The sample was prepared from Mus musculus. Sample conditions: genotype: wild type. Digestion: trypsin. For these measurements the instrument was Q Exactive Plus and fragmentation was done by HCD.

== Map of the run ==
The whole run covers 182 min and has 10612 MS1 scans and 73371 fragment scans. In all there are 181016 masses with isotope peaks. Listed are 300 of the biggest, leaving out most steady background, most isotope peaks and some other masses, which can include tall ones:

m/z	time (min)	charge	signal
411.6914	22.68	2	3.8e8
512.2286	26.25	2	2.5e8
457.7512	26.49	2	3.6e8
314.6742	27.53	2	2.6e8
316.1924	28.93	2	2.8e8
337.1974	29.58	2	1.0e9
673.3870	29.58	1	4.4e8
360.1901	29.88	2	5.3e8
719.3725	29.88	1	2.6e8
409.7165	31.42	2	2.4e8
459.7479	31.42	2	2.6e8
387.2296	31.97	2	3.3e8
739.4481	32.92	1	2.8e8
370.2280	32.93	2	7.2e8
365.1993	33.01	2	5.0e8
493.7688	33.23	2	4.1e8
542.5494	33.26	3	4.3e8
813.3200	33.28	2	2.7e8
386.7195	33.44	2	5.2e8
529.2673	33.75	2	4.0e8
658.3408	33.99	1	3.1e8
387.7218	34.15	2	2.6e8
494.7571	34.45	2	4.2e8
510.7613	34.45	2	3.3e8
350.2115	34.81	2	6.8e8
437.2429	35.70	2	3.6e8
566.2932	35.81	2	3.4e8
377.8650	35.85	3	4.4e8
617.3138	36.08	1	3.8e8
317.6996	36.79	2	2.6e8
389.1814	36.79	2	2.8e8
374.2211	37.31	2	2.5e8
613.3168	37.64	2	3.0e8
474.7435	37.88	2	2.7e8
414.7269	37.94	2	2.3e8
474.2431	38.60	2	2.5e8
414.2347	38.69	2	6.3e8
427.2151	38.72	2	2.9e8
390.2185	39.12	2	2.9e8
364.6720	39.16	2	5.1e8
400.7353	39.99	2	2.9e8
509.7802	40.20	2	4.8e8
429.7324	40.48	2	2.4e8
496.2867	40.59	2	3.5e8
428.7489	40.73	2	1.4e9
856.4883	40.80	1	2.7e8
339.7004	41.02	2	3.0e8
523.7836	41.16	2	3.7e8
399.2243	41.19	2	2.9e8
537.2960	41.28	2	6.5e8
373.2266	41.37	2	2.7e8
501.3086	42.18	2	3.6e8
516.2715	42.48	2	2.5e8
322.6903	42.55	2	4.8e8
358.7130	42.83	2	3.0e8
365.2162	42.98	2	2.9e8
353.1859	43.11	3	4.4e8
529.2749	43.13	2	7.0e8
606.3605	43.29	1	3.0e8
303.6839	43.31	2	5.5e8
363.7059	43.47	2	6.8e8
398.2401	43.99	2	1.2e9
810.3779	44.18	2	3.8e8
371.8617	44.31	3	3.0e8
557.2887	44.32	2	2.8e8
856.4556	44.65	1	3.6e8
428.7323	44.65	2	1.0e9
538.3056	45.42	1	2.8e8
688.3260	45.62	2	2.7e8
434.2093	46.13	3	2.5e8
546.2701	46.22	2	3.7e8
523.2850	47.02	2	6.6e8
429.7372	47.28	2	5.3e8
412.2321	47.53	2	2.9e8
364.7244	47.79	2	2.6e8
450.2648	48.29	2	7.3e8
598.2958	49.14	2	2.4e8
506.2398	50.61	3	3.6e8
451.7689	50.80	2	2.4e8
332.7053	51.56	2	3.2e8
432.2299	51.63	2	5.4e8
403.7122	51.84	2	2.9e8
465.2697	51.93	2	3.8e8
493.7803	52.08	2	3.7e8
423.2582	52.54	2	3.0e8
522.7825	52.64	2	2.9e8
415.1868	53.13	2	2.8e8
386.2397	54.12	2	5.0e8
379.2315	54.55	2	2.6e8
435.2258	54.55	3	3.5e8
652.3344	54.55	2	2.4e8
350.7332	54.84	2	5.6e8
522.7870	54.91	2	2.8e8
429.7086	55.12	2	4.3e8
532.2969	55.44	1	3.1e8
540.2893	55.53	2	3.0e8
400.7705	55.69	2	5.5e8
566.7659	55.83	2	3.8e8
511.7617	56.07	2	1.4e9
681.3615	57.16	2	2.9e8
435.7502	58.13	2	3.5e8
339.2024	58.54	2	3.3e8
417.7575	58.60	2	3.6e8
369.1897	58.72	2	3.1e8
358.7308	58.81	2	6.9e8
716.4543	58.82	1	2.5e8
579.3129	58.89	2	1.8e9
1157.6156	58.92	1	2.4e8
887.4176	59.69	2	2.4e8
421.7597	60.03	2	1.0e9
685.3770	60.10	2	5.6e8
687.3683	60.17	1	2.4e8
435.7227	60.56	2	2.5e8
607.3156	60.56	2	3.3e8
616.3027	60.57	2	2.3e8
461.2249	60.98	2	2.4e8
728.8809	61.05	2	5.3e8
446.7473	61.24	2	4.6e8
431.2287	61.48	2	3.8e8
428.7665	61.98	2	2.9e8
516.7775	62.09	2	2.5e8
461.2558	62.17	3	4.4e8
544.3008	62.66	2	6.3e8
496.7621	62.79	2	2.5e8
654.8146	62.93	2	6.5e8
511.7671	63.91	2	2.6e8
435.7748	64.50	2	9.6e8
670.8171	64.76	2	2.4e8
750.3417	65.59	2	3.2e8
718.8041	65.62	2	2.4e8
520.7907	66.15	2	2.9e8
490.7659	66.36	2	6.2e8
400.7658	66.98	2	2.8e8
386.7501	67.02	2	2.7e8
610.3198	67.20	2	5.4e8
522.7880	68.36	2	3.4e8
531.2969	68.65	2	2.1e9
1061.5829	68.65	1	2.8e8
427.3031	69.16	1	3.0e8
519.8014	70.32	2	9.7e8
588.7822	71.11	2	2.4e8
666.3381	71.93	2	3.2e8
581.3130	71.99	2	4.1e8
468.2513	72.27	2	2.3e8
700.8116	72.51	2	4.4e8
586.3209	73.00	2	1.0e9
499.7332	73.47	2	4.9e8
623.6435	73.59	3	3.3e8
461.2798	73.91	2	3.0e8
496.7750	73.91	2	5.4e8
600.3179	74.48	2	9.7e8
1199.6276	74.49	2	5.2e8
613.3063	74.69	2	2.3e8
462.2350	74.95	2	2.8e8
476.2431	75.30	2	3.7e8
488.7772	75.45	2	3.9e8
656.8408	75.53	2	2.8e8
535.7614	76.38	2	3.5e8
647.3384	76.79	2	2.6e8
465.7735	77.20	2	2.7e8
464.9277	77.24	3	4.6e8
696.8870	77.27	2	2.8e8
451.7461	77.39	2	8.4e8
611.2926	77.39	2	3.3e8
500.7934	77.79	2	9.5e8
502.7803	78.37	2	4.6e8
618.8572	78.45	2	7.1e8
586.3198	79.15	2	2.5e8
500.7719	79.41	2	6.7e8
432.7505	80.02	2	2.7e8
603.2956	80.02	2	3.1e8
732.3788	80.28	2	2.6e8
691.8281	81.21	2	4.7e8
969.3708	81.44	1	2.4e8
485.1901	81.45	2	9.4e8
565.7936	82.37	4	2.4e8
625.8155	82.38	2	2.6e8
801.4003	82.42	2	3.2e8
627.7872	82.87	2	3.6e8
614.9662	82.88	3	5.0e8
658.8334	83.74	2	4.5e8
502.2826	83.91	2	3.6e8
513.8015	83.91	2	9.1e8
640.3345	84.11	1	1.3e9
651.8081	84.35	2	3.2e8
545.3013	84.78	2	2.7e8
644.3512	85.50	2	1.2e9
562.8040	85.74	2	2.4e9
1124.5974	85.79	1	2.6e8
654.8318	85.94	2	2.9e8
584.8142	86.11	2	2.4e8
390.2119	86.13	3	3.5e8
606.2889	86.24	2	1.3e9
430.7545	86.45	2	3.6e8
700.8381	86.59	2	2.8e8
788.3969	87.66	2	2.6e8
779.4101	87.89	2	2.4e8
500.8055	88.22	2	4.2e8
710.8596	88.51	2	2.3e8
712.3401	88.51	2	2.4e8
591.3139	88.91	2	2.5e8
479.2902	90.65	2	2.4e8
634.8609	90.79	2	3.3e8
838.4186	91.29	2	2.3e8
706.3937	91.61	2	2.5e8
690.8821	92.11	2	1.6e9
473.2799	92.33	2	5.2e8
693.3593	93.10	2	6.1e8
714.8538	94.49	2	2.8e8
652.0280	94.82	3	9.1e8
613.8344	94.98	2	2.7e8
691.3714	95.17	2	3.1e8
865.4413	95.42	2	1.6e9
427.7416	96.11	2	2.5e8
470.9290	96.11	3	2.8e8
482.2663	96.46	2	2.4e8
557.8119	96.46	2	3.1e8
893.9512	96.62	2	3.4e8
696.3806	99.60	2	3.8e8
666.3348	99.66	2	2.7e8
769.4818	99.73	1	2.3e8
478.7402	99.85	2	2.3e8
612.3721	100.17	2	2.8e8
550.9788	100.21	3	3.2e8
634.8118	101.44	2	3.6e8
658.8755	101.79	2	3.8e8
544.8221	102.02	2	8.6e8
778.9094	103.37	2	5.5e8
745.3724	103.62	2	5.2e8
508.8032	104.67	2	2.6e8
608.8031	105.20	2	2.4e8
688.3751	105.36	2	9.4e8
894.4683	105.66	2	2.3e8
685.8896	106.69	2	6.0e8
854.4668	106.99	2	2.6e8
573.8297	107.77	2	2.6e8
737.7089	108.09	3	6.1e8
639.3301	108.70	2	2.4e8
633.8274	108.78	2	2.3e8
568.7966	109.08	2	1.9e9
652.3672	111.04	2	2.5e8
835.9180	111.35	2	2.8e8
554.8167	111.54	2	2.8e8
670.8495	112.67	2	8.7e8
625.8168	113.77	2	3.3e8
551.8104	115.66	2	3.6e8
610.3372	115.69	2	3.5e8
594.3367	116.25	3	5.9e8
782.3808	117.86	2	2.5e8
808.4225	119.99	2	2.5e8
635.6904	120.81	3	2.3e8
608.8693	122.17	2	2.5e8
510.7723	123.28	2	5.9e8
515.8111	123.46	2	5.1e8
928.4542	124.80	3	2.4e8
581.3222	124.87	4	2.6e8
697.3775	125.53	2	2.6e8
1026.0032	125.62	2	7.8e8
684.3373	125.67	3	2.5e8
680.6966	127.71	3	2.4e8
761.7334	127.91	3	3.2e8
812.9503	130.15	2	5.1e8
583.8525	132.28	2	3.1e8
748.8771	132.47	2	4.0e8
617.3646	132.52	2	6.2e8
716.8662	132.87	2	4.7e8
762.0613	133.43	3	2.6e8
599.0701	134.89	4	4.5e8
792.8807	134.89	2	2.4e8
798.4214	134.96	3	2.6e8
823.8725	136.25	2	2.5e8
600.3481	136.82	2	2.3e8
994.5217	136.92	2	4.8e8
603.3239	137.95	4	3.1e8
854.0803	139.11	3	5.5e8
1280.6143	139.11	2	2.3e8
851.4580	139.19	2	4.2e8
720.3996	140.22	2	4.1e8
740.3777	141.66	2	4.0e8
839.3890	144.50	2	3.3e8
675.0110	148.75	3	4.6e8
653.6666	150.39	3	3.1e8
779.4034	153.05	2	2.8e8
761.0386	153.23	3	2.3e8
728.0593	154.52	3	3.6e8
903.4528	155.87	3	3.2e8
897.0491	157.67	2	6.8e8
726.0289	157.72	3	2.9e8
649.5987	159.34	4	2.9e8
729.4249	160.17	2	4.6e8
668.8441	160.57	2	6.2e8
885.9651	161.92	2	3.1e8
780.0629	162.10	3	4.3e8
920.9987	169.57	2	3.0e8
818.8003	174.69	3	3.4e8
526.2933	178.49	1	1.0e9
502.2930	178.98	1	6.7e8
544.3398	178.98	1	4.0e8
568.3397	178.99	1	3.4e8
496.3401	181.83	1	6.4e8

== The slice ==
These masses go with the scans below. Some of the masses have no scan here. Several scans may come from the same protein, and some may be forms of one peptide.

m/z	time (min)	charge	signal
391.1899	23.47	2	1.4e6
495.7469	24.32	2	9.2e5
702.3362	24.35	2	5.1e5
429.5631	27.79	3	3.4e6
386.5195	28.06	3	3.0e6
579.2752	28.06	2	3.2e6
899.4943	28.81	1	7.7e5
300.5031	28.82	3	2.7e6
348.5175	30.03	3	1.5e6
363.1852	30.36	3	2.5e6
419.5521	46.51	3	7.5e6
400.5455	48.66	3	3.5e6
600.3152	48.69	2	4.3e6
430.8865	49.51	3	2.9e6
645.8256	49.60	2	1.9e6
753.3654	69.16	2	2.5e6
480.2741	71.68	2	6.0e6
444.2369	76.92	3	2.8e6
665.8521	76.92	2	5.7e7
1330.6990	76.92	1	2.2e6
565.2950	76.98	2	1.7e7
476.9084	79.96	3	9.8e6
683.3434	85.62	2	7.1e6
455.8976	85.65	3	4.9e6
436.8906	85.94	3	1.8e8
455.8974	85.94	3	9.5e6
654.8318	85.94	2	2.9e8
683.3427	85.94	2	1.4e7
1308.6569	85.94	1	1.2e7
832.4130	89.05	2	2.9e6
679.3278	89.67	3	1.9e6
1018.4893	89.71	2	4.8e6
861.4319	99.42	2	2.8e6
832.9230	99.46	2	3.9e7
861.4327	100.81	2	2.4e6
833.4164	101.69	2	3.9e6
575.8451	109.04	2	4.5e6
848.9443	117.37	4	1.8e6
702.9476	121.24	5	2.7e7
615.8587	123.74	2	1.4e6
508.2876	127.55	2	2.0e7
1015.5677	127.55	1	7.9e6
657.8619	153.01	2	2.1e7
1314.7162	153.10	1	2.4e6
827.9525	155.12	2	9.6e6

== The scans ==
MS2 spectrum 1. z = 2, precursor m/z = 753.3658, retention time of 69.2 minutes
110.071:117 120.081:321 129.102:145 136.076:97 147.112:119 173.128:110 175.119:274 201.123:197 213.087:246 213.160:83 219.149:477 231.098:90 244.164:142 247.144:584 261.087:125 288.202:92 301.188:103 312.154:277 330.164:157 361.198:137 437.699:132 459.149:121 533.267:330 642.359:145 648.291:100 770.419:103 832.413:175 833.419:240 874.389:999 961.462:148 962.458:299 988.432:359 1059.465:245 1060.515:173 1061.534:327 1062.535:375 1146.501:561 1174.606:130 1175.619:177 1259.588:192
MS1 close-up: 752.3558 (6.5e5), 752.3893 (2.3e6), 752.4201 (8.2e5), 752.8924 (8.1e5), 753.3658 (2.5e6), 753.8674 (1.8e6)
Peptide: VFISANPEDTGAER
Certainty: 99%
Not ruled out: none in contention
Protein: NACHT and WD repeat domain-containing protein 2 (Nwd2, Q6P5U7)
Fragment matches: 120.081 = immonium F; 173.128 = internal IS-CO; 175.119 = y1; 201.123 = internal IS; 219.149 = a2; 247.144 = b2; 437.699 = y8^2+; 533.267 = y5; 648.291 = y6; 874.389 = y8; 988.432 = y9; 1059.465 = y10; 1146.501 = y11; 1259.588 = y12

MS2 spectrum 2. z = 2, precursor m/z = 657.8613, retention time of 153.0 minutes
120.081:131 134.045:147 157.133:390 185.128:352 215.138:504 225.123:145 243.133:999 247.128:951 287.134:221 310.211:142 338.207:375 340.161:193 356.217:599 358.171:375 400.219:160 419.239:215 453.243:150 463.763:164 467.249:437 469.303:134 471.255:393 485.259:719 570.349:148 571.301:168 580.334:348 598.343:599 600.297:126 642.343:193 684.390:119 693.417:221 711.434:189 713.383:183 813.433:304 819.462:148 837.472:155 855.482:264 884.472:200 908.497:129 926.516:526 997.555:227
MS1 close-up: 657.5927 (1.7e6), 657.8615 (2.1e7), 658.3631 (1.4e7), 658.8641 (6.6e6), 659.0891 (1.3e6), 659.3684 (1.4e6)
Peptide: ELIEIISGAAALD
Certainty: 99%
Not ruled out: none in contention
Protein: ATP synthase F(1) complex subunit gamma, mitochondrial (Atp5f1c, Q91VR2)
Fragment matches: 134.045 = y1; 157.133 = internal AL-CO; 185.128 = internal AL; 215.138 = a2; 225.123 = b2-H2O; 243.133 = b2; 247.128 = y2; 287.134 = internal SGAA; 338.207 = b3-H2O; 356.217 = b3; 467.249 = b4-H2O; 469.303 = internal LIEI; 485.259 = b4; 570.349 = a5; 580.334 = b5-H2O; 598.343 = b5; 693.417 = b6-H2O; 711.434 = b6; 837.472 = b8-H2O; 855.482 = b8; 926.516 = b9; 997.555 = b10

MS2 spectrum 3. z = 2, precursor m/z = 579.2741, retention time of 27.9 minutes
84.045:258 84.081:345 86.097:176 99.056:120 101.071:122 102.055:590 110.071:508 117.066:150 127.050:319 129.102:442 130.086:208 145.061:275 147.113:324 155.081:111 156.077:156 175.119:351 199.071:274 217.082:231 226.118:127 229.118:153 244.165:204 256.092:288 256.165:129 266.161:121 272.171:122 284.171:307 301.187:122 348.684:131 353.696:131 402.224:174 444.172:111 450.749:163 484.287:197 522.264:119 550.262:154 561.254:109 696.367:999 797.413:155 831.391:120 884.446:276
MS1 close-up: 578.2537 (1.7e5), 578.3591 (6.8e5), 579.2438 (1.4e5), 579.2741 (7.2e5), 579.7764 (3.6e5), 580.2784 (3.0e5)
Peptide: GSESTPDSLHK
Certainty: 99%
Not ruled out: none in contention
Protein: Liprin-alpha-3 (Ppfia3, P60469)
Fragment matches: 84.045 = immonium E-H2O; 84.081 = immonium K-NH3; 86.097 = immonium L/I; 102.055 = immonium E; 110.071 = immonium H; 117.066 = a2; 127.050 = b2-H2O; 129.102 = y1-H2O; 130.086 = y1-NH3; 145.061 = b2; 147.113 = y1; 199.071 = internal SE-H2O; 217.082 = internal SE; 256.092 = b3-H2O; 266.161 = y2-H2O; 284.171 = y2; 348.684 = y6^2+; 444.172 = b5-H2O; 484.287 = y4; 550.262 = internal PDSLH; 696.367 = y6; 797.413 = y7; 884.446 = y8

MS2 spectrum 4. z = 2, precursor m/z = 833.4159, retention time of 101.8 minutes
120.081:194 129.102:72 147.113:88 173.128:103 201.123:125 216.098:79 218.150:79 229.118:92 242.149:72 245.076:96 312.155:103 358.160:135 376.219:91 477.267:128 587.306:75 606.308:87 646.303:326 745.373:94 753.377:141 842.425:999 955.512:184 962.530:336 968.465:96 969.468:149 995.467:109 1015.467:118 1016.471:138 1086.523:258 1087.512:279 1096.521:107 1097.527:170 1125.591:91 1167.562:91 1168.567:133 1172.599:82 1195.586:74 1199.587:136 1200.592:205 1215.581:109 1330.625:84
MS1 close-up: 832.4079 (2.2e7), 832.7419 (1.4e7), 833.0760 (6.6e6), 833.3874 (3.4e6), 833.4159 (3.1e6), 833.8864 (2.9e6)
Peptide: IDELSLYSVPEGQ[Deamidated]SK
Certainty: 90%
Not ruled out: none in contention
Protein: MICOS complex subunit Mic26 (Apoo, Q9DCZ4)
Fragment matches: 129.102 = y1-H2O; 147.113 = y1; 201.123 = a2; 229.118 = b2; 358.160 = b3; 646.303 = y6; 745.373 = y7; 995.467 = y9; 1195.586 = y11
Likely co-fragmented peptide: ADALQAGASQFETSAAK (2+, m/z 833.41): 218.150 = y2; 376.219 = y4; 477.267 = y5; 606.308 = y6; 753.377 = y7; 968.465 = y9; 1096.521 = y11; 1167.562 = y12

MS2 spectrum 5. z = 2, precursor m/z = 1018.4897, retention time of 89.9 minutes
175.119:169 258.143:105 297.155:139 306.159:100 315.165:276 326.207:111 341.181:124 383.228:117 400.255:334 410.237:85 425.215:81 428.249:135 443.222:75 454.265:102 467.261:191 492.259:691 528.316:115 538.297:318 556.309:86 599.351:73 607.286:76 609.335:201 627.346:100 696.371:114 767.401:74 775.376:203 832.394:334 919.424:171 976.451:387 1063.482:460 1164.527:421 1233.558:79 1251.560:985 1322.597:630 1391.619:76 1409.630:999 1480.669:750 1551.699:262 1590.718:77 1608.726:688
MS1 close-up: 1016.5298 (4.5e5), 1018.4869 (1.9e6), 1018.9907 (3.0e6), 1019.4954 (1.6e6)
Peptide: SGLGLGAASASTSGSGPADSVMR
Certainty: 99%
Not ruled out: none in contention
Protein: Microtubule-associated protein 6 (Map6, Q7TSJ2)
Fragment matches: 175.119 = y1; 258.143 = b3; 297.155 = b4-H2O; 306.159 = y2; 315.165 = b4; 400.255 = a5; 410.237 = b5-H2O; 428.249 = b5; 467.261 = b6-H2O; 492.259 = y4; 528.316 = a7; 538.297 = b7-H2O; 556.309 = b7; 599.351 = a8; 607.286 = y5; 609.335 = b8-H2O; 627.346 = b8; 696.371 = b9-H2O; 767.401 = b10-H2O; 775.376 = y7; 832.394 = y8; 919.424 = y9; 976.451 = y10; 1063.482 = y11; 1164.527 = y12; 1233.558 = y13-H2O; 1251.560 = y13; 1322.597 = y14; 1391.619 = y15-H2O; 1409.630 = y15; 1480.669 = y16; 1551.699 = y17; 1590.718 = y18-H2O; 1608.726 = y18

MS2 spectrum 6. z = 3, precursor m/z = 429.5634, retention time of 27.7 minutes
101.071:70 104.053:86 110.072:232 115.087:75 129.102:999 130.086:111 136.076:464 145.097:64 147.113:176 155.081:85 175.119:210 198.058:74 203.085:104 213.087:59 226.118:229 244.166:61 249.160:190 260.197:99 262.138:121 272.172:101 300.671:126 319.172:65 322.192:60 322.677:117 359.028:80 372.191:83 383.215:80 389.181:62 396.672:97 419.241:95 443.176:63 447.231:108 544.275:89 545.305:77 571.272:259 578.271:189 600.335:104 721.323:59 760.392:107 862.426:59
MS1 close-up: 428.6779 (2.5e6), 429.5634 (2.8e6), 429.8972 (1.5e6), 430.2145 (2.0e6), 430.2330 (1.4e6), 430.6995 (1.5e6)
Peptide: AKPQYKPPDDK
Certainty: 99%
Not ruled out: none in contention
Protein: Microtubule-associated protein 6 (Map6, Q7TSJ2)
Fragment matches: 101.071 = immonium Q; 129.102 = y1-H2O; 130.086 = y1-NH3; 136.076 = immonium Y; 147.113 = y1; 262.138 = y2; 389.181 = internal PQY; 544.275 = y9^2+; 571.272 = y5; 862.426 = y7

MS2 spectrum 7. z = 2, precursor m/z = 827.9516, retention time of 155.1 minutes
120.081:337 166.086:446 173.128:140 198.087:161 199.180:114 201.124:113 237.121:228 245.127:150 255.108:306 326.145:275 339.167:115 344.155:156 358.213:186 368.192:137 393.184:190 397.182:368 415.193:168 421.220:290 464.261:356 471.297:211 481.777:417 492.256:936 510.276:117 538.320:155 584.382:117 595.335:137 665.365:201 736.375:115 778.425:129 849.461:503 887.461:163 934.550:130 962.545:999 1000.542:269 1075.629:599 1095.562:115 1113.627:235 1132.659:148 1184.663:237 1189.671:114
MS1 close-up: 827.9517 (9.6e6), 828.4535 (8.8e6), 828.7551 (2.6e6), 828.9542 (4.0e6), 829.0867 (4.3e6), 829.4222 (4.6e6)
Peptide: not identified

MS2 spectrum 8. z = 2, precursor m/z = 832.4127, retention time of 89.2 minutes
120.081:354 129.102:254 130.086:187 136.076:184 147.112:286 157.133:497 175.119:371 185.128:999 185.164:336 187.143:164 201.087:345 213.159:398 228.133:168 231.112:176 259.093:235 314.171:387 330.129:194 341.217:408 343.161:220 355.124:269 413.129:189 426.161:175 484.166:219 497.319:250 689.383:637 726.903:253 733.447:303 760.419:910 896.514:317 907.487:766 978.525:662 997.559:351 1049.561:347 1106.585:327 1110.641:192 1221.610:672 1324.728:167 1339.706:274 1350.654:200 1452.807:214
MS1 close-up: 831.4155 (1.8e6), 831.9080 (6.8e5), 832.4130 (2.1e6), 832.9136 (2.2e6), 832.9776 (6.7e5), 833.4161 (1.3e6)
Peptide: IAEEN[Deamidated]GAAFAGGTDLVK
Certainty: 99%
Not ruled out: none in contention
Protein: Large ribosomal subunit protein uL1m (Mrpl1, Q99N96)
Fragment matches: 120.081 = immonium F; 129.102 = y1-H2O; 130.086 = y1-NH3; 147.112 = y1; 157.133 = a2; 185.128 = b2; 185.164 = internal LV-CO; 201.087 = internal AE; 213.159 = internal LV; 259.093 = internal EE; 314.171 = b3; 330.129 = internal AEE; 689.383 = y7; 760.419 = y8; 907.487 = y9; 978.525 = y10; 1049.561 = y11; 1106.585 = y12; 1221.610 = y13; 1350.654 = y14

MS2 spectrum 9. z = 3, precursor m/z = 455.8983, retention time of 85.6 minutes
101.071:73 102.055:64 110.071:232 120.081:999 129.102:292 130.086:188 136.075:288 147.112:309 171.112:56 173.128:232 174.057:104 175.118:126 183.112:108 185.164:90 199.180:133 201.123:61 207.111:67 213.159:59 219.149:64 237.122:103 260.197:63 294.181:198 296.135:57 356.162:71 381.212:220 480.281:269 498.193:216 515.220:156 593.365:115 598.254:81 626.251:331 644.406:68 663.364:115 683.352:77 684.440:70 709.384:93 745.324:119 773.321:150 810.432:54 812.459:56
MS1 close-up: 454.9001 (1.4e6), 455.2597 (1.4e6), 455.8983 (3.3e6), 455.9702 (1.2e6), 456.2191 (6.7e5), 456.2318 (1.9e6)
Peptide: [Carbamidomethyl]-THSDQFLVSFK
Certainty: 45%
Not ruled out: TH[Carbamidomethyl]SDQFLVSFK, probability 30%
Protein: ATP synthase F(1) complex subunit gamma, mitochondrial (Atp5f1c, Q91VR2), if the peptide is right
Fragment matches for the first candidate: 101.071 = immonium Q; 110.071 = immonium H; 120.081 = immonium F; 129.102 = y1-H2O; 130.086 = y1-NH3; 147.112 = y1; 185.164 = internal LV-CO; 213.159 = internal LV; 294.181 = y2; 296.135 = b2; 381.212 = y3; 480.281 = y4; 498.193 = b4; 593.365 = y5; 598.254 = a5; 626.251 = b5; 745.324 = a6; 773.321 = b6

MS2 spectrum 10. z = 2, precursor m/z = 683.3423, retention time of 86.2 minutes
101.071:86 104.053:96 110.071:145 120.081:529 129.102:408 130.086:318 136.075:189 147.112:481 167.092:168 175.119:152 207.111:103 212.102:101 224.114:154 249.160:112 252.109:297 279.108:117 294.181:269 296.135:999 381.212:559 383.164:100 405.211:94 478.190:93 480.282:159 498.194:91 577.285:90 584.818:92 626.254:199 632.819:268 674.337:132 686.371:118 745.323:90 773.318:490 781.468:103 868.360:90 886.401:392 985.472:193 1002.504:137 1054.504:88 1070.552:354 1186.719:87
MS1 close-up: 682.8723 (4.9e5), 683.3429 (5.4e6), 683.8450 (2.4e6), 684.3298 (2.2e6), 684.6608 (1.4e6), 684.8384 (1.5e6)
Peptide: TH[Carbamidomethyl]SDQFLVSFK
Certainty: 90%
Not ruled out: none in contention
Protein: ATP synthase F(1) complex subunit gamma, mitochondrial (Atp5f1c, Q91VR2)
Fragment matches: 101.071 = immonium Q; 110.071 = immonium H; 120.081 = immonium F; 129.102 = y1-H2O; 130.086 = y1-NH3; 147.112 = y1; 294.181 = y2; 296.135 = b2; 381.212 = y3; 383.164 = b3; 478.190 = internal SDQF; 480.282 = y4; 498.194 = b4; 626.254 = b5; 632.819 = y10^2+; 674.337 = precursor-H2O^2+; 745.323 = a6; 773.318 = b6; 886.401 = b7; 985.472 = b8; 1054.504 = b9-H2O; 1070.552 = y9

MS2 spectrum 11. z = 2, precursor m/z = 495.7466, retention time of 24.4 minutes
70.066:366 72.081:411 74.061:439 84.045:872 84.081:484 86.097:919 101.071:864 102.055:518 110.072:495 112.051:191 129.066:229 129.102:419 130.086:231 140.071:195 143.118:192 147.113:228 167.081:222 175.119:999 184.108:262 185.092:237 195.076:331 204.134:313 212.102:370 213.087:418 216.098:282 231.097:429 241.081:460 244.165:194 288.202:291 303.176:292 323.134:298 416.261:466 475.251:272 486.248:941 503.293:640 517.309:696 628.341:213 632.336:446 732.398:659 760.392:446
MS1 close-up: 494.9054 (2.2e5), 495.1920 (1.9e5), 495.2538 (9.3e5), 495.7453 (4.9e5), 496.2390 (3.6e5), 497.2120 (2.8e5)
Peptide: EESQTQIR
Certainty: 99%
Not ruled out: none in contention
Protein: Liprin-alpha-3 (Ppfia3, P60469)
Fragment matches: 74.061 = immonium T; 84.045 = immonium E-H2O; 86.097 = immonium L/I; 101.071 = immonium Q; 102.055 = a1; 175.119 = y1; 231.097 = a2; 241.081 = b2-H2O; 288.202 = y2; 416.261 = y3; 517.309 = y4; 628.341 = y5-NH3; 732.398 = y6

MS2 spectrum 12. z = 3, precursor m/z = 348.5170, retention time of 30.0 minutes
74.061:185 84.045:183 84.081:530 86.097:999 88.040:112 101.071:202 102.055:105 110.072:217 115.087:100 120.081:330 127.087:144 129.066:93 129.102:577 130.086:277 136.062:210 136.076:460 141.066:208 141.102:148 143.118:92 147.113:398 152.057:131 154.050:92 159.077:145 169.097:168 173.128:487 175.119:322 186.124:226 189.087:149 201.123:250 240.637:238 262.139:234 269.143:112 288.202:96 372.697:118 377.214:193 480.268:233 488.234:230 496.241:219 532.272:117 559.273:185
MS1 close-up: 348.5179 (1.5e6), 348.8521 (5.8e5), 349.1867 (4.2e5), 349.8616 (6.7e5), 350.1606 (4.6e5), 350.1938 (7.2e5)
Peptide: ADIK[Carbamidomethyl]APEDK
Certainty: 65%
Not ruled out: [Carbamidomethyl]-ADIKAPEDK, probability 20%
Protein: ATP synthase F(1) complex subunit gamma, mitochondrial (Atp5f1c, Q91VR2)
Fragment matches for the first candidate: 74.061 = y1^2+; 84.045 = immonium E-H2O; 84.081 = immonium K-NH3; 86.097 = immonium L/I; 88.040 = immonium D; 102.055 = immonium E; 129.102 = y1-H2O; 130.086 = y1-NH3; 147.113 = y1; 159.077 = a2; 262.139 = y2; 372.697 = y6^2+; 488.234 = y4; 559.273 = y5

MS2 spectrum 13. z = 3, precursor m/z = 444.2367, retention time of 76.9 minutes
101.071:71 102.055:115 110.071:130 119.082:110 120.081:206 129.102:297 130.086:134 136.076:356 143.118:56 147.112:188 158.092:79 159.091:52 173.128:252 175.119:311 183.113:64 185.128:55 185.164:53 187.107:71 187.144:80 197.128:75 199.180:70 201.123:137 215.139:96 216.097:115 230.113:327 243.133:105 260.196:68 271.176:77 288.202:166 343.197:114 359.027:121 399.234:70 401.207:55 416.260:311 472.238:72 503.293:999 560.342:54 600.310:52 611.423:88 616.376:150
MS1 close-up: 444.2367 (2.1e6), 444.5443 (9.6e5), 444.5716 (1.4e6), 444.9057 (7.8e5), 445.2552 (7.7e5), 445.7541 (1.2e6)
Peptide: TQLEENISQLR
Certainty: 99%
Not ruled out: none in contention
Protein: MICOS complex subunit Mic26 (Apoo, Q9DCZ4)
Fragment matches: 101.071 = immonium Q; 102.055 = immonium E; 158.092 = y1-NH3; 173.128 = internal IS-CO; 175.119 = y1; 183.113 = internal IS-H2O; 201.123 = internal IS; 215.139 = internal LE-CO; 216.097 = internal SQ; 230.113 = b2; 243.133 = internal LE; 271.176 = y2-NH3; 288.202 = y2; 343.197 = b3; 399.234 = y3-NH3; 416.260 = y3; 472.238 = b4; 503.293 = y4; 616.376 = y5

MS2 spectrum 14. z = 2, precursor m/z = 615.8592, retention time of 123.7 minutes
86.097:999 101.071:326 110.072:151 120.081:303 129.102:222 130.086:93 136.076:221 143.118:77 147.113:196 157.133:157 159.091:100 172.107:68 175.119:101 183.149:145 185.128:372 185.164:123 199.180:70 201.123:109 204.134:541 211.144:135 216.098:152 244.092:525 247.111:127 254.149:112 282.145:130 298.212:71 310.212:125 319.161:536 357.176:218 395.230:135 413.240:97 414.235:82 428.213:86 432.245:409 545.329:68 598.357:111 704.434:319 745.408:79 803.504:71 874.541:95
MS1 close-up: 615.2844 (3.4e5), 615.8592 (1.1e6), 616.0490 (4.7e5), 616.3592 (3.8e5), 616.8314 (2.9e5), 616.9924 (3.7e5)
Peptide: [Carbamidomethyl]-ADIAVPLVFTK
Certainty: 55%
Not ruled out: AD[Carbamidomethyl]IAVPLVFTK, probability 10%
Protein: Microtubule-associated protein 6 (Map6, Q7TSJ2), if the peptide is right
Fragment matches for the first candidate: 86.097 = immonium L/I; 101.071 = a1; 120.081 = immonium F; 129.102 = y1-H2O; 130.086 = y1-NH3; 147.113 = y1; 157.133 = internal IA-CO; 183.149 = internal PL-CO; 185.128 = internal IA; 211.144 = internal PL; 216.098 = a2; 244.092 = b2; 310.212 = internal VPL; 357.176 = b3; 395.230 = y3; 428.213 = b4; 704.434 = y6; 803.504 = y7; 874.541 = y8

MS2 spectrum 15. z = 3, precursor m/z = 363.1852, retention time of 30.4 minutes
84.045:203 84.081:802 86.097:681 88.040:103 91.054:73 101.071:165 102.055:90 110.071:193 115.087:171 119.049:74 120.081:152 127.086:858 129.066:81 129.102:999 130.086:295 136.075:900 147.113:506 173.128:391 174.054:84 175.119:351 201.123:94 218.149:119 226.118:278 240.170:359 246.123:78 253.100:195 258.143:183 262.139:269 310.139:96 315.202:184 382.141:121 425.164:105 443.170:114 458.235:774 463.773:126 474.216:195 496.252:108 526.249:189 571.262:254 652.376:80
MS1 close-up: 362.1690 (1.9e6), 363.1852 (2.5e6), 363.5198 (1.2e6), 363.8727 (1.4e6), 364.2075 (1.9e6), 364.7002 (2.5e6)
Relative to scan 6, the neutral mass is about 199.13 Da lighter. The peaks in common include that scan's y1, y2 and y5.
Peptide: PQYKPPDDK
Certainty: 99%
Not ruled out: none in contention
Protein: Microtubule-associated protein 6 (Map6, Q7TSJ2)
Fragment matches: 84.045 = immonium Q-NH3; 84.081 = immonium K-NH3; 88.040 = immonium D; 101.071 = immonium Q; 129.102 = y1-H2O; 130.086 = y1-NH3; 136.075 = immonium Y; 147.113 = y1; 226.118 = b2; 262.139 = y2; 310.139 = internal PPD; 425.164 = internal PPDD; 474.216 = y4; 571.262 = y5

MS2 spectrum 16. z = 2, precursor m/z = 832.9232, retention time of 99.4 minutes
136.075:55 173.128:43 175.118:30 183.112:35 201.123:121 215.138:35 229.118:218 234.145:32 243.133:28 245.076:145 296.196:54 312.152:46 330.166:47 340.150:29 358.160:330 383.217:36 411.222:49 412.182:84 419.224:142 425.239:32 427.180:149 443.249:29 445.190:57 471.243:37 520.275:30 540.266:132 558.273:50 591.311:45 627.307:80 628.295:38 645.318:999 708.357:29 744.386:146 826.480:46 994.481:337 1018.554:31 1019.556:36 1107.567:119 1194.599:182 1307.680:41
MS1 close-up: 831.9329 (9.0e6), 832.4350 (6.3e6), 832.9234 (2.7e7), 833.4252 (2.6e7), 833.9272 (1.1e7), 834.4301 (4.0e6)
Against scan 4, this peptide measures about 0.99 Da lighter. Recurring here: scan 4's b2 and b3. Shifted by that mass: scan 4's y6 to 645.318, y7 to 744.386, y9 to 994.481, y11 to 1194.599.
Peptide: IDELSLYSVPEGQSK
Certainty: 99%
Not ruled out: none in contention
Protein: MICOS complex subunit Mic26 (Apoo, Q9DCZ4)
Fragment matches: 136.075 = immonium Y; 201.123 = a2; 215.138 = internal EL-CO; 229.118 = b2; 234.145 = y2; 243.133 = internal EL; 245.076 = internal DE; 330.166 = a3; 340.150 = b3-H2O; 358.160 = b3; 412.182 = internal PEGQ; 419.224 = y4; 443.249 = a4; 445.190 = internal DELS; 471.243 = b4; 540.266 = b5-H2O; 558.273 = b5; 627.307 = y6-H2O; 628.295 = y6-NH3; 645.318 = y6; 744.386 = y7; 994.481 = y9; 1107.567 = y10; 1194.599 = y11; 1307.680 = y12

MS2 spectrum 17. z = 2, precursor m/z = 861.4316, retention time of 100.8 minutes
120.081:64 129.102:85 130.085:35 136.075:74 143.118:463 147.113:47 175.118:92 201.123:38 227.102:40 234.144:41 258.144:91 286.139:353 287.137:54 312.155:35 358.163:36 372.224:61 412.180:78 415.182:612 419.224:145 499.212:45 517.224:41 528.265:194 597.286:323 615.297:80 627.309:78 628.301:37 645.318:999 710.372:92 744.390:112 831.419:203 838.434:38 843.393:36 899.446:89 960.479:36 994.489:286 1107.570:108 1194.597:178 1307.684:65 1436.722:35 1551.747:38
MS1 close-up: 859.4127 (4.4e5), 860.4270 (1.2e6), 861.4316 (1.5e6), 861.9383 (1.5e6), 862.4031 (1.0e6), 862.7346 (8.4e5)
Compared with scan 16, this peptide measures about 57.02 Da heavier. The peaks in common include that scan's y2, y4, y6, y7, y9, y10, y11 and y12. Shifted by that mass: that scan's b2 to 286.139, b3 to 415.182, b4 to 528.265, b5 to 615.297.
Peptide: [Carbamidomethyl]-IDELSLYSVPEGQSK
Certainty: 90%
Not ruled out: none in contention
Protein: MICOS complex subunit Mic26 (Apoo, Q9DCZ4)
Fragment matches: 129.102 = y1-H2O; 130.085 = y1-NH3; 136.075 = immonium Y; 143.118 = a1; 147.113 = y1; 201.123 = internal LS; 227.102 = internal PE; 234.144 = y2; 258.144 = a2; 286.139 = b2; 412.180 = internal PEGQ; 415.182 = b3; 419.224 = y4; 499.212 = internal PEGQS; 528.265 = b4; 597.286 = b5-H2O; 615.297 = b5; 627.309 = y6-H2O; 645.318 = y6; 710.372 = b6-H2O; 744.390 = y7; 831.419 = y8; 994.489 = y9; 1107.570 = y10; 1194.597 = y11; 1307.684 = y12; 1436.722 = y13; 1551.747 = y14

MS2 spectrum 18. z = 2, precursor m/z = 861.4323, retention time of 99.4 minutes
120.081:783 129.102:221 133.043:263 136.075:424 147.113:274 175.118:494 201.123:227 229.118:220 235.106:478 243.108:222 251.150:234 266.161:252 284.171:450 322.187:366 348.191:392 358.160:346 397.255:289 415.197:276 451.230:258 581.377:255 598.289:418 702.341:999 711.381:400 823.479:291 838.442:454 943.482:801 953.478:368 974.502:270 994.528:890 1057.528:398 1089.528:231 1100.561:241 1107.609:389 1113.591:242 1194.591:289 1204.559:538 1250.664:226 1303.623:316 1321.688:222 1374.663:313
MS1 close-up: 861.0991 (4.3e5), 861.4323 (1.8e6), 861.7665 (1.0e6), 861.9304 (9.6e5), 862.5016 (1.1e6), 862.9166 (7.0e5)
Peptide: IDELSLYSVPE[Carbamidomethyl]GQSK
Certainty: 35%
Not ruled out: none in contention
Protein: MICOS complex subunit Mic26 (Apoo, Q9DCZ4), if the peptide is right
Fragment matches: 129.102 = y1-H2O; 136.075 = immonium Y; 147.113 = y1; 201.123 = a2; 229.118 = b2; 358.160 = b3; 702.341 = y6

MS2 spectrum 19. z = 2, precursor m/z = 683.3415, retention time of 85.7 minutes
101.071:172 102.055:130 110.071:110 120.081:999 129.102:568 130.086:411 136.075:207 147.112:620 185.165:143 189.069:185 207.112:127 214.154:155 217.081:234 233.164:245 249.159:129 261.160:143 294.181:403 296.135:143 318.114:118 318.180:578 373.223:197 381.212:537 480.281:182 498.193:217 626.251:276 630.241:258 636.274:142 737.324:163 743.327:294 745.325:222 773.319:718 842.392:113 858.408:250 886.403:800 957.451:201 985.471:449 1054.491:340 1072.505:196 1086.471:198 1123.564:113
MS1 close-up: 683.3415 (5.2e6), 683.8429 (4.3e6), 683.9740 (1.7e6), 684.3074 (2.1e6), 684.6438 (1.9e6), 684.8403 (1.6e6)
The same precursor as scan 10. Recurring here: scan 10's b5, b6, b7, b8, y1, y2, y3 and y4.
Peptide: TH[Carbamidomethyl]SDQFLVSFK
Certainty: 50%
Not ruled out: [Carbamidomethyl]-THSDQFLVSFK, probability 20%
Protein: ATP synthase F(1) complex subunit gamma, mitochondrial (Atp5f1c, Q91VR2), if the peptide is right
Fragment matches for the first candidate: 101.071 = immonium Q; 110.071 = immonium H; 120.081 = immonium F; 129.102 = y1-H2O; 130.086 = y1-NH3; 147.112 = y1; 233.164 = internal FL-CO; 261.160 = internal FL; 294.181 = y2; 296.135 = b2; 381.212 = y3; 480.281 = y4; 498.193 = b4; 626.251 = b5; 745.325 = a6; 773.319 = b6; 858.408 = a7; 886.403 = b7; 985.471 = b8; 1054.491 = b9-H2O; 1072.505 = b9

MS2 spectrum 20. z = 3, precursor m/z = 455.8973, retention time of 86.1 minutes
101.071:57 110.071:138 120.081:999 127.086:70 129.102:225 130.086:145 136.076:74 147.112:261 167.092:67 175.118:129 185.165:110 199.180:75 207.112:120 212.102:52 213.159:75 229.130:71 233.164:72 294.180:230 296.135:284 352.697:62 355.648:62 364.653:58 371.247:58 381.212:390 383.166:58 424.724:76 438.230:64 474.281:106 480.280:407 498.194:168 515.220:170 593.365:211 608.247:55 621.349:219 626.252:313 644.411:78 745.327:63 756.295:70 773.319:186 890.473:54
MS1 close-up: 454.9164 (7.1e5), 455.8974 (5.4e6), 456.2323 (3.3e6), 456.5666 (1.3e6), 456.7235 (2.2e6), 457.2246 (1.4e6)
Peptide: [Carbamidomethyl]-THSDQFLVSFK
Certainty: 45%
Not ruled out: TH[Carbamidomethyl]SDQFLVSFK, probability 25%
Protein: ATP synthase F(1) complex subunit gamma, mitochondrial (Atp5f1c, Q91VR2), if the peptide is right
Fragment matches for the first candidate: 101.071 = immonium Q; 110.071 = immonium H; 120.081 = immonium F; 129.102 = y1-H2O; 130.086 = y1-NH3; 147.112 = y1; 185.165 = internal LV-CO; 213.159 = internal LV; 294.180 = y2; 296.135 = b2; 381.212 = y3; 383.166 = b3; 480.280 = y4; 498.194 = b4; 593.365 = y5; 608.247 = b5-H2O; 626.252 = b5; 745.327 = a6; 756.295 = b6-NH3; 773.319 = b6

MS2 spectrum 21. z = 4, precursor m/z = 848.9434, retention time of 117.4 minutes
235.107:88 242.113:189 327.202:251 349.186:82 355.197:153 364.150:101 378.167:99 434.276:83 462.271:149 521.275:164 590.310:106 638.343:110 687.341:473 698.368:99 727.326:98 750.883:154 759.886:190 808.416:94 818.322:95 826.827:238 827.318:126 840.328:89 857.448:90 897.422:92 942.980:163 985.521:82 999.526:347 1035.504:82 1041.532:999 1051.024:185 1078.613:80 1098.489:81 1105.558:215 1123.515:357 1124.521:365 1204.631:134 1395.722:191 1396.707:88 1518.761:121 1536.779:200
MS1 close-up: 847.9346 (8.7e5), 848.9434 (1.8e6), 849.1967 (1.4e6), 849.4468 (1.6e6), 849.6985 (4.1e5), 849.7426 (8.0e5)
Peptide: RLN[Deamidated]NLSPASHLASSSPPPGLPSGLPSGLPSGSPSR
Certainty: 30%
Not ruled out: RLNN[Deamidated]LSPASHLASSSPPPGLPSGLPSGLPSGSPSR, probability 25%
Protein: SRC kinase signaling inhibitor 1 (Srcin1, Q9QWI6), if the peptide is right
Fragment matches for the first candidate: 242.113 = internal PSG; 349.186 = internal PPPG; 355.197 = internal GLPS; 462.271 = internal PPPGL; 521.275 = y11^2+; 638.343 = b12^2+; 687.341 = y7; 698.368 = y15^2+; 759.886 = b15-H2O^2+; 808.416 = b16-H2O^2+; 857.448 = y9; 942.980 = b19^2+; 999.526 = b20^2+; 1041.532 = y11; 1051.024 = y23-NH3^2+; 1204.631 = b11; 1395.722 = y15; 1518.761 = b15-H2O; 1536.779 = b15

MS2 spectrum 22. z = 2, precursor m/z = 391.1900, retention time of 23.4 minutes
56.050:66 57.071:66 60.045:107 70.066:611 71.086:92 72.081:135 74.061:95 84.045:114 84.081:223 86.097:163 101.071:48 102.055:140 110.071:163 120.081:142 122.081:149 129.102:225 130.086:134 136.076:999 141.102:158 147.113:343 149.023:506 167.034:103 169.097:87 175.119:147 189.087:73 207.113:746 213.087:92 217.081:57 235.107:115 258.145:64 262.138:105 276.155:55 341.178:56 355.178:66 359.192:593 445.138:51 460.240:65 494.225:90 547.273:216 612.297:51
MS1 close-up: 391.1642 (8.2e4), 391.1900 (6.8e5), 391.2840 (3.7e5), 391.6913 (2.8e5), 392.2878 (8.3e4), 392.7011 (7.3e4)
Peptide: AYSTPDK
Certainty: 99%
Not ruled out: none in contention
Protein: Calcium uptake protein 1, mitochondrial (Micu1, Q8VCX5)
Fragment matches: 60.045 = immonium S; 70.066 = immonium P; 74.061 = immonium T; 84.081 = immonium K-NH3; 129.102 = y1-H2O; 130.086 = y1-NH3; 136.076 = immonium Y; 147.113 = y1; 189.087 = internal ST; 207.113 = a2; 213.087 = internal PD; 235.107 = b2; 262.138 = y2; 341.178 = y3-H2O; 359.192 = y3; 460.240 = y4; 547.273 = y5

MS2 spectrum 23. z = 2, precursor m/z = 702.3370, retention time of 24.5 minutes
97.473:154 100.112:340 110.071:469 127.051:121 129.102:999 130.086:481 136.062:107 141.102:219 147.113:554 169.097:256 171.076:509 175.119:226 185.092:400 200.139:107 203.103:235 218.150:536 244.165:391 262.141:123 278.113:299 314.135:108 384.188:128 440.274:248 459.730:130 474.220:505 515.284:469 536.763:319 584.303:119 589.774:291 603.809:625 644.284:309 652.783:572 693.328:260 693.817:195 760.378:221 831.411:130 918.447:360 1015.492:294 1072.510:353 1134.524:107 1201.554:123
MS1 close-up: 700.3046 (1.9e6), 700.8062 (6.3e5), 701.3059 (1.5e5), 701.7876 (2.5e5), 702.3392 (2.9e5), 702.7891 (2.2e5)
Peptide: TTEGPSATK[Carbamidomethyl]PDDK
Certainty: 70%
Not ruled out: none in contention
Protein: Microtubule-associated protein 6 (Map6, Q7TSJ2), if the peptide is right
Fragment matches: 129.102 = y1-H2O; 130.086 = y1-NH3; 147.113 = y1; 185.092 = b2-H2O; 203.103 = b2; 262.141 = y2; 314.135 = b3-H2O; 459.730 = y8^2+; 474.220 = y4; 536.763 = y10^2+; 644.284 = b7; 693.328 = precursor-H2O^2+; 693.817 = precursor-NH3^2+; 760.378 = y6; 831.411 = y7; 918.447 = y8; 1015.492 = y9; 1072.510 = y10; 1201.554 = y11

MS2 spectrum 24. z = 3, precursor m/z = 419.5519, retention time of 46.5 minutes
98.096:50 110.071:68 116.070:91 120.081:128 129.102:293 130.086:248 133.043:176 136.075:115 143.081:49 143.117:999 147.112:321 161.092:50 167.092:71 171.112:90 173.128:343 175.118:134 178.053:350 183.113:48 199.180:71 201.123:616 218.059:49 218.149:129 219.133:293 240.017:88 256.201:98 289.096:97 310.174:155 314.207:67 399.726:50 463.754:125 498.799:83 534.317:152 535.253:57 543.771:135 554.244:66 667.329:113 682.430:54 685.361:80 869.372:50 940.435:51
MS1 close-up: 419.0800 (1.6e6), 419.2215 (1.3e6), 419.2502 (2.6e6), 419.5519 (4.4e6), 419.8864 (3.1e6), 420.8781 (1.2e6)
Peptide: GLC[Carbamidomethyl]GAIH[Carbamidomethyl]SSVAK
Certainty: 70%
Not ruled out: none in contention
Protein: ATP synthase F(1) complex subunit gamma, mitochondrial (Atp5f1c, Q91VR2), if the peptide is right
Fragment matches: 110.071 = immonium H; 129.102 = y1-H2O; 130.086 = y1-NH3; 133.043 = immonium C(cam); 143.117 = a2; 147.112 = y1; 171.112 = b2; 201.123 = y2-NH3; 218.059 = internal C[Carbamidomethyl]G; 218.149 = y2; 289.096 = internal C[Carbamidomethyl]GA; 399.726 = y7^2+; 463.754 = y9^2+; 535.253 = y10-NH3^2+; 543.771 = y10^2+; 685.361 = y6; 940.435 = b9

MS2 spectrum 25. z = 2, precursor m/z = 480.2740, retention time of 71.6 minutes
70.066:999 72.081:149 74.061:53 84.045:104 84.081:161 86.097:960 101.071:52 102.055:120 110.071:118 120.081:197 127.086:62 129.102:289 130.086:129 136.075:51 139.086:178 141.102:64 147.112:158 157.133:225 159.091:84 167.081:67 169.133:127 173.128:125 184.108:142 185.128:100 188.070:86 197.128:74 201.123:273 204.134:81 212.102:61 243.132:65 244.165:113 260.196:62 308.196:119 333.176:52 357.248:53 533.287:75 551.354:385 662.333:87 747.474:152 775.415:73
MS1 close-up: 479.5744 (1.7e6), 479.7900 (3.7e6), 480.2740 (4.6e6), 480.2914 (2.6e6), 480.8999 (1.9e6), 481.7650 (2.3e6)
Peptide: unassigned

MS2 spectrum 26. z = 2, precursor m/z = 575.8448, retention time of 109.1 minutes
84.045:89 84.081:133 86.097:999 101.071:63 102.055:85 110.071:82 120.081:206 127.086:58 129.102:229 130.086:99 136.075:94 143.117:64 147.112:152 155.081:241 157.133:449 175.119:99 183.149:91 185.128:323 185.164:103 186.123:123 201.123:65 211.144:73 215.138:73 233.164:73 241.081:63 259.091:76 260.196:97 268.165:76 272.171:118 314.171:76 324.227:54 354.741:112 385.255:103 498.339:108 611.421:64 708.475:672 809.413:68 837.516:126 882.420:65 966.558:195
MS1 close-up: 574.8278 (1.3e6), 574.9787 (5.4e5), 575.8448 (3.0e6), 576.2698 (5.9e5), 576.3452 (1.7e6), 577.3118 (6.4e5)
Peptide: ALEEPLLLPR
Certainty: 99%
Not ruled out: none in contention
Protein: Adhesion G protein-coupled receptor L1 (Adgrl1, Q80TR1)
Fragment matches: 84.045 = immonium E-H2O; 86.097 = immonium L/I; 102.055 = immonium E; 157.133 = a2; 175.119 = y1; 183.149 = internal PL-CO; 185.128 = b2; 211.144 = internal PL; 241.081 = internal EE-H2O; 259.091 = internal EE; 272.171 = y2; 314.171 = b3; 324.227 = internal PLL; 354.741 = y6^2+; 385.255 = y3; 498.339 = y4; 611.421 = y5; 708.475 = y6; 837.516 = y7; 966.558 = y8

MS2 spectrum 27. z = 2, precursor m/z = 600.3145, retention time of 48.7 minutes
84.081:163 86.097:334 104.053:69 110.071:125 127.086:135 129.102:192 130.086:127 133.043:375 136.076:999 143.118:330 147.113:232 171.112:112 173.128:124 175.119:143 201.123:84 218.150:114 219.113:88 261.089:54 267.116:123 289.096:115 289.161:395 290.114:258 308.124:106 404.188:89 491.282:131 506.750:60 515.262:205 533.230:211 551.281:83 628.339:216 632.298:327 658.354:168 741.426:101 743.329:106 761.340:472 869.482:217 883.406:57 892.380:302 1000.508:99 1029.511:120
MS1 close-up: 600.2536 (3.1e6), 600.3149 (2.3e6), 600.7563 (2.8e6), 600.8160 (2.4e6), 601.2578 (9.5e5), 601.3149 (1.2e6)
Peptide: GLC[Carbamidomethyl]GAIHSSVAK
Certainty: 99%
Not ruled out: none in contention
Protein: ATP synthase F(1) complex subunit gamma, mitochondrial (Atp5f1c, Q91VR2)
Fragment matches: 84.081 = immonium K-NH3; 86.097 = immonium L/I; 110.071 = immonium H; 129.102 = y1-H2O; 130.086 = y1-NH3; 133.043 = immonium C(cam); 143.118 = a2; 147.113 = y1; 171.112 = b2; 201.123 = y2-NH3; 218.150 = y2; 289.096 = internal C[Carbamidomethyl]GA; 491.282 = y5; 506.750 = y10-NH3^2+; 515.262 = y10^2+; 628.339 = y6; 741.426 = y7; 869.482 = y9; 883.406 = b9; 1029.511 = y10
Likely co-fragmented peptide: GSYMEVEDNR (2+, m/z 600.25): 175.119 = y1; 289.161 = y2; 308.124 = b3; 404.188 = y3; 533.230 = y4; 632.298 = y5; 761.340 = y6; 892.380 = y7

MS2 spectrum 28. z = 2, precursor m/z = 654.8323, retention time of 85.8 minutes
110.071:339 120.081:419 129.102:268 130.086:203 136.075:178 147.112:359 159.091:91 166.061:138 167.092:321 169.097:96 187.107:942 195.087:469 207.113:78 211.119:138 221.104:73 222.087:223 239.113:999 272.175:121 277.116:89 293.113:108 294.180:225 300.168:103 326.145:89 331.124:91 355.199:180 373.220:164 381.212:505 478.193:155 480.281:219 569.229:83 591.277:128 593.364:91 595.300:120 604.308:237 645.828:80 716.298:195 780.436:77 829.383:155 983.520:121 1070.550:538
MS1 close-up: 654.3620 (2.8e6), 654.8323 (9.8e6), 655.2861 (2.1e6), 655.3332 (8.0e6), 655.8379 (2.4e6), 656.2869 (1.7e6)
Relative to scan 10, the neutral mass is about 57.02 Da lighter. The peaks in common include scan 10's y1, y2, y3, y4 and y9. Shifted by that mass: scan 10's b2 to 239.113, b3 to 326.145, b5 to 569.229, b6 to 716.298, b7 to 829.383.
Peptide: THSDQFLVSFK
Certainty: 99%
Not ruled out: none in contention
Protein: ATP synthase F(1) complex subunit gamma, mitochondrial (Atp5f1c, Q91VR2)
Fragment matches: 110.071 = immonium H; 120.081 = immonium F; 129.102 = y1-H2O; 130.086 = y1-NH3; 147.112 = y1; 169.097 = internal VS-H2O; 187.107 = internal VS; 211.119 = a2; 221.104 = b2-H2O; 239.113 = b2; 294.180 = y2; 326.145 = b3; 331.124 = internal SDQ; 381.212 = y3; 478.193 = internal SDQF; 480.281 = y4; 569.229 = b5; 593.364 = y5; 595.300 = y10-H2O^2+; 604.308 = y10^2+; 645.828 = precursor-H2O^2+; 716.298 = b6; 829.383 = b7; 983.520 = y8; 1070.550 = y9

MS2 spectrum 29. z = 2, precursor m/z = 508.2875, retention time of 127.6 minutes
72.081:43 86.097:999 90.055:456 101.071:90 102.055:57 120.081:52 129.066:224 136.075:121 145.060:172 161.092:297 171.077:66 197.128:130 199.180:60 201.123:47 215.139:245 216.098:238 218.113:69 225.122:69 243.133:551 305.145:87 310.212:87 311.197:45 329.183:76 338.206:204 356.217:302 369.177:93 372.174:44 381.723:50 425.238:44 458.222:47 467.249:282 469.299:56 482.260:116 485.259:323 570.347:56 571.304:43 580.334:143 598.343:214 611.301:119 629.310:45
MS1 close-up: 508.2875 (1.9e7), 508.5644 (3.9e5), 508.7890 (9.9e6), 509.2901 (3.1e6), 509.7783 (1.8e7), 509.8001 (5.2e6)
Compared with scan 2, this peptide measures about 299.15 Da lighter. Shared peaks include that scan's b2, b3, b4 and b5.
Peptide: ELIEIISGAA
Certainty: 99%
Not ruled out: none in contention
Protein: ATP synthase F(1) complex subunit gamma, mitochondrial (Atp5f1c, Q91VR2)
Fragment matches: 86.097 = immonium L/I; 90.055 = y1; 101.071 = internal GA-CO; 102.055 = a1; 129.066 = internal GA; 145.060 = internal SG; 161.092 = y2; 201.123 = internal IS; 215.139 = a2; 216.098 = internal SGA; 218.113 = y3; 225.122 = b2-H2O; 243.133 = b2; 305.145 = y4; 329.183 = internal ISGA; 338.206 = b3-H2O; 356.217 = b3; 467.249 = b4-H2O; 469.299 = internal LIEI; 485.259 = b4; 570.347 = a5; 580.334 = b5-H2O; 598.343 = b5

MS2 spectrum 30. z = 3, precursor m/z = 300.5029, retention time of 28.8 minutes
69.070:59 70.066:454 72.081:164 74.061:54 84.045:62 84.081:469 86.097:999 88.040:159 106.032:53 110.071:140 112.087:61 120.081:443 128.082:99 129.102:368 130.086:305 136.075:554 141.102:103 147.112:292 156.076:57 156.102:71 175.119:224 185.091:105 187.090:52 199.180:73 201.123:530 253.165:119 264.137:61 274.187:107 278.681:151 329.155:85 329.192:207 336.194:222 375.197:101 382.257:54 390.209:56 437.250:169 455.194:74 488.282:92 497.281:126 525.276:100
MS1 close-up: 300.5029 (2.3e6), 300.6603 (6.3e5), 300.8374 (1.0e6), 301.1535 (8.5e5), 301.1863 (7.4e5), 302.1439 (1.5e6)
Peptide: DIDGRPVK
Certainty: 90%
Not ruled out: none in contention
Protein: Dehydrogenase/reductase SDR family member 1 (Dhrs1, Q99L04)
Fragment matches: 70.066 = immonium P; 72.081 = immonium V; 74.061 = y1^2+; 84.081 = immonium K-NH3; 86.097 = immonium L/I; 88.040 = a1; 112.087 = immonium R-NH3; 129.102 = y1-H2O; 130.086 = y1-NH3; 147.112 = y1; 201.123 = a2; 278.681 = y5^2+; 329.155 = internal DGR; 336.194 = y6^2+

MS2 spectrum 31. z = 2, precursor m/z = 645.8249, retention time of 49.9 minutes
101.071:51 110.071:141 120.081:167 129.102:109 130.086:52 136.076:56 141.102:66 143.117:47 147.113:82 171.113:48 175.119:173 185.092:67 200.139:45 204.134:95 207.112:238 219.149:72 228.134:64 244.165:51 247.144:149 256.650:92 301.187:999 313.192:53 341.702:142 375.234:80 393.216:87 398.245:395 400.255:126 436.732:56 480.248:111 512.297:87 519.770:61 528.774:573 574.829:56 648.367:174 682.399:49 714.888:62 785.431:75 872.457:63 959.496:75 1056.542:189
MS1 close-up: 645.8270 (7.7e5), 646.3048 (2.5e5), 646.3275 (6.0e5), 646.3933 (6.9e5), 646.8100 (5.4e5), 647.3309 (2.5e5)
Peptide: SFPSSHGLTTTR
Certainty: 99%
Not ruled out: none in contention
Protein: SRC kinase signaling inhibitor 1 (Srcin1, Q9QWI6)
Fragment matches: 110.071 = immonium H; 120.081 = immonium F; 143.117 = internal GL-CO; 171.113 = internal GL; 175.119 = y1; 185.092 = internal PS; 207.112 = a2; 393.216 = y7^2+; 436.732 = y8^2+; 480.248 = y9^2+; 519.770 = y10-H2O^2+; 528.774 = y10^2+; 648.367 = y6; 785.431 = y7; 872.457 = y8; 959.496 = y9; 1056.542 = y10

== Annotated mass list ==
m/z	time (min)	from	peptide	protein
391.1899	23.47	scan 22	AYSTPDK	Micu1
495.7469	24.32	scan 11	EESQTQIR	Ppfia3
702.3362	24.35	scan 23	TTEGPSATK[Carbamidomethyl]PDDK (uncertain)	Map6, if the peptide is right
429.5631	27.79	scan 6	AKPQYKPPDDK	Map6
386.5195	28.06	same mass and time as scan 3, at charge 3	GSESTPDSLHK	Ppfia3
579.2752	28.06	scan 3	GSESTPDSLHK	Ppfia3
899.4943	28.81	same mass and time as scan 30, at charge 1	DIDGRPVK	Dhrs1
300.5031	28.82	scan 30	DIDGRPVK	Dhrs1
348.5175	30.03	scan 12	ADIK[Carbamidomethyl]APEDK (site uncertain)	Atp5f1c
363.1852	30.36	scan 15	PQYKPPDDK	Map6
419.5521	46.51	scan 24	GLC[Carbamidomethyl]GAIH[Carbamidomethyl]SSVAK (uncertain)	Atp5f1c, if the peptide is right
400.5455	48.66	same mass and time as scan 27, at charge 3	GLC[Carbamidomethyl]GAIHSSVAK	Atp5f1c
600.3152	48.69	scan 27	GLC[Carbamidomethyl]GAIHSSVAK	Atp5f1c
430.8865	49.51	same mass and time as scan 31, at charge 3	SFPSSHGLTTTR	Srcin1
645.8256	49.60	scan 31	SFPSSHGLTTTR	Srcin1
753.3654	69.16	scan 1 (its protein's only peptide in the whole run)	VFISANPEDTGAER	Nwd2 (rests on one peptide)
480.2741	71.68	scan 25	unknown	-
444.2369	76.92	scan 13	TQLEENISQLR	Apoo
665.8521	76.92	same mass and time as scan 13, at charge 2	TQLEENISQLR	Apoo
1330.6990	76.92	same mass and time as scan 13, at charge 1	TQLEENISQLR	Apoo
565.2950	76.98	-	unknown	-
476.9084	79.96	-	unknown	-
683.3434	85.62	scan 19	TH[Carbamidomethyl]SDQFLVSFK (uncertain)	Atp5f1c, if the peptide is right
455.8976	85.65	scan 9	[Carbamidomethyl]-THSDQFLVSFK (only a guess)	Atp5f1c, if the peptide is right
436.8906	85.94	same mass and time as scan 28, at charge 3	THSDQFLVSFK	Atp5f1c
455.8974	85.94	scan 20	[Carbamidomethyl]-THSDQFLVSFK (only a guess)	Atp5f1c, if the peptide is right
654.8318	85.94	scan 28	THSDQFLVSFK	Atp5f1c
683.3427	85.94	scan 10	TH[Carbamidomethyl]SDQFLVSFK	Atp5f1c
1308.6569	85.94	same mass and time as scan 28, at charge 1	THSDQFLVSFK	Atp5f1c
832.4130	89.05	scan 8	IAEEN[Deamidated]GAAFAGGTDLVK	Mrpl1
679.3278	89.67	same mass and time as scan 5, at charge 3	SGLGLGAASASTSGSGPADSVMR	Map6
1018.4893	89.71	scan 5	SGLGLGAASASTSGSGPADSVMR	Map6
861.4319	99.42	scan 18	IDELSLYSVPE[Carbamidomethyl]GQSK (only a guess)	Apoo, if the peptide is right
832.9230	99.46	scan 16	IDELSLYSVPEGQSK	Apoo
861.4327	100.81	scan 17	[Carbamidomethyl]-IDELSLYSVPEGQSK	Apoo
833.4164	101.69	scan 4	IDELSLYSVPEGQ[Deamidated]SK	Apoo
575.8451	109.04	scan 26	ALEEPLLLPR	Adgrl1
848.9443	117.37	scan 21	RLN[Deamidated]NLSPASHLASSSPPPGLPSGLPSGLPSGSPSR (only a guess)	Srcin1, if the peptide is right
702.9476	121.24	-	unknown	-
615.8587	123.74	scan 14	[Carbamidomethyl]-ADIAVPLVFTK (uncertain)	Map6, if the peptide is right
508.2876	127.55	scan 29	ELIEIISGAA	Atp5f1c
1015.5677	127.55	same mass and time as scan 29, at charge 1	ELIEIISGAA	Atp5f1c
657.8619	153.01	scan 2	ELIEIISGAAALD	Atp5f1c
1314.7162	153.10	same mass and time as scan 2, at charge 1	ELIEIISGAAALD	Atp5f1c
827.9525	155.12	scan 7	unknown	-

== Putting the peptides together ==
- Scans 2, 10, 12, 27, 28 and 29: 5 peptides of ATP synthase F(1) complex subunit gamma, mitochondrial (Atp5f1c, Q91VR2). These scans cover residues 80-88, 101-112, 144-154 and 286-298 of its 298 residues. Scans 9, 19, 20 and 24 may belong here too.
- Scans 3 and 11: 2 peptides of Liprin-alpha-3 (Ppfia3, P60469). These scans cover residues 746-756 and 1029-1036 of its 1194 residues.
- Scans 4, 13, 16 and 17: 2 peptides of MICOS complex subunit Mic26 (Apoo, Q9DCZ4). These scans cover residues 37-51 and 58-68 of its 198 residues. Scan 18 may belong here too.
- Scans 5, 6 and 15: 3 peptides of Microtubule-associated protein 6 (Map6, Q7TSJ2). These scans cover residues 98-120 and 448-458 of its 906 residues. Scans 14 and 23 may belong here too.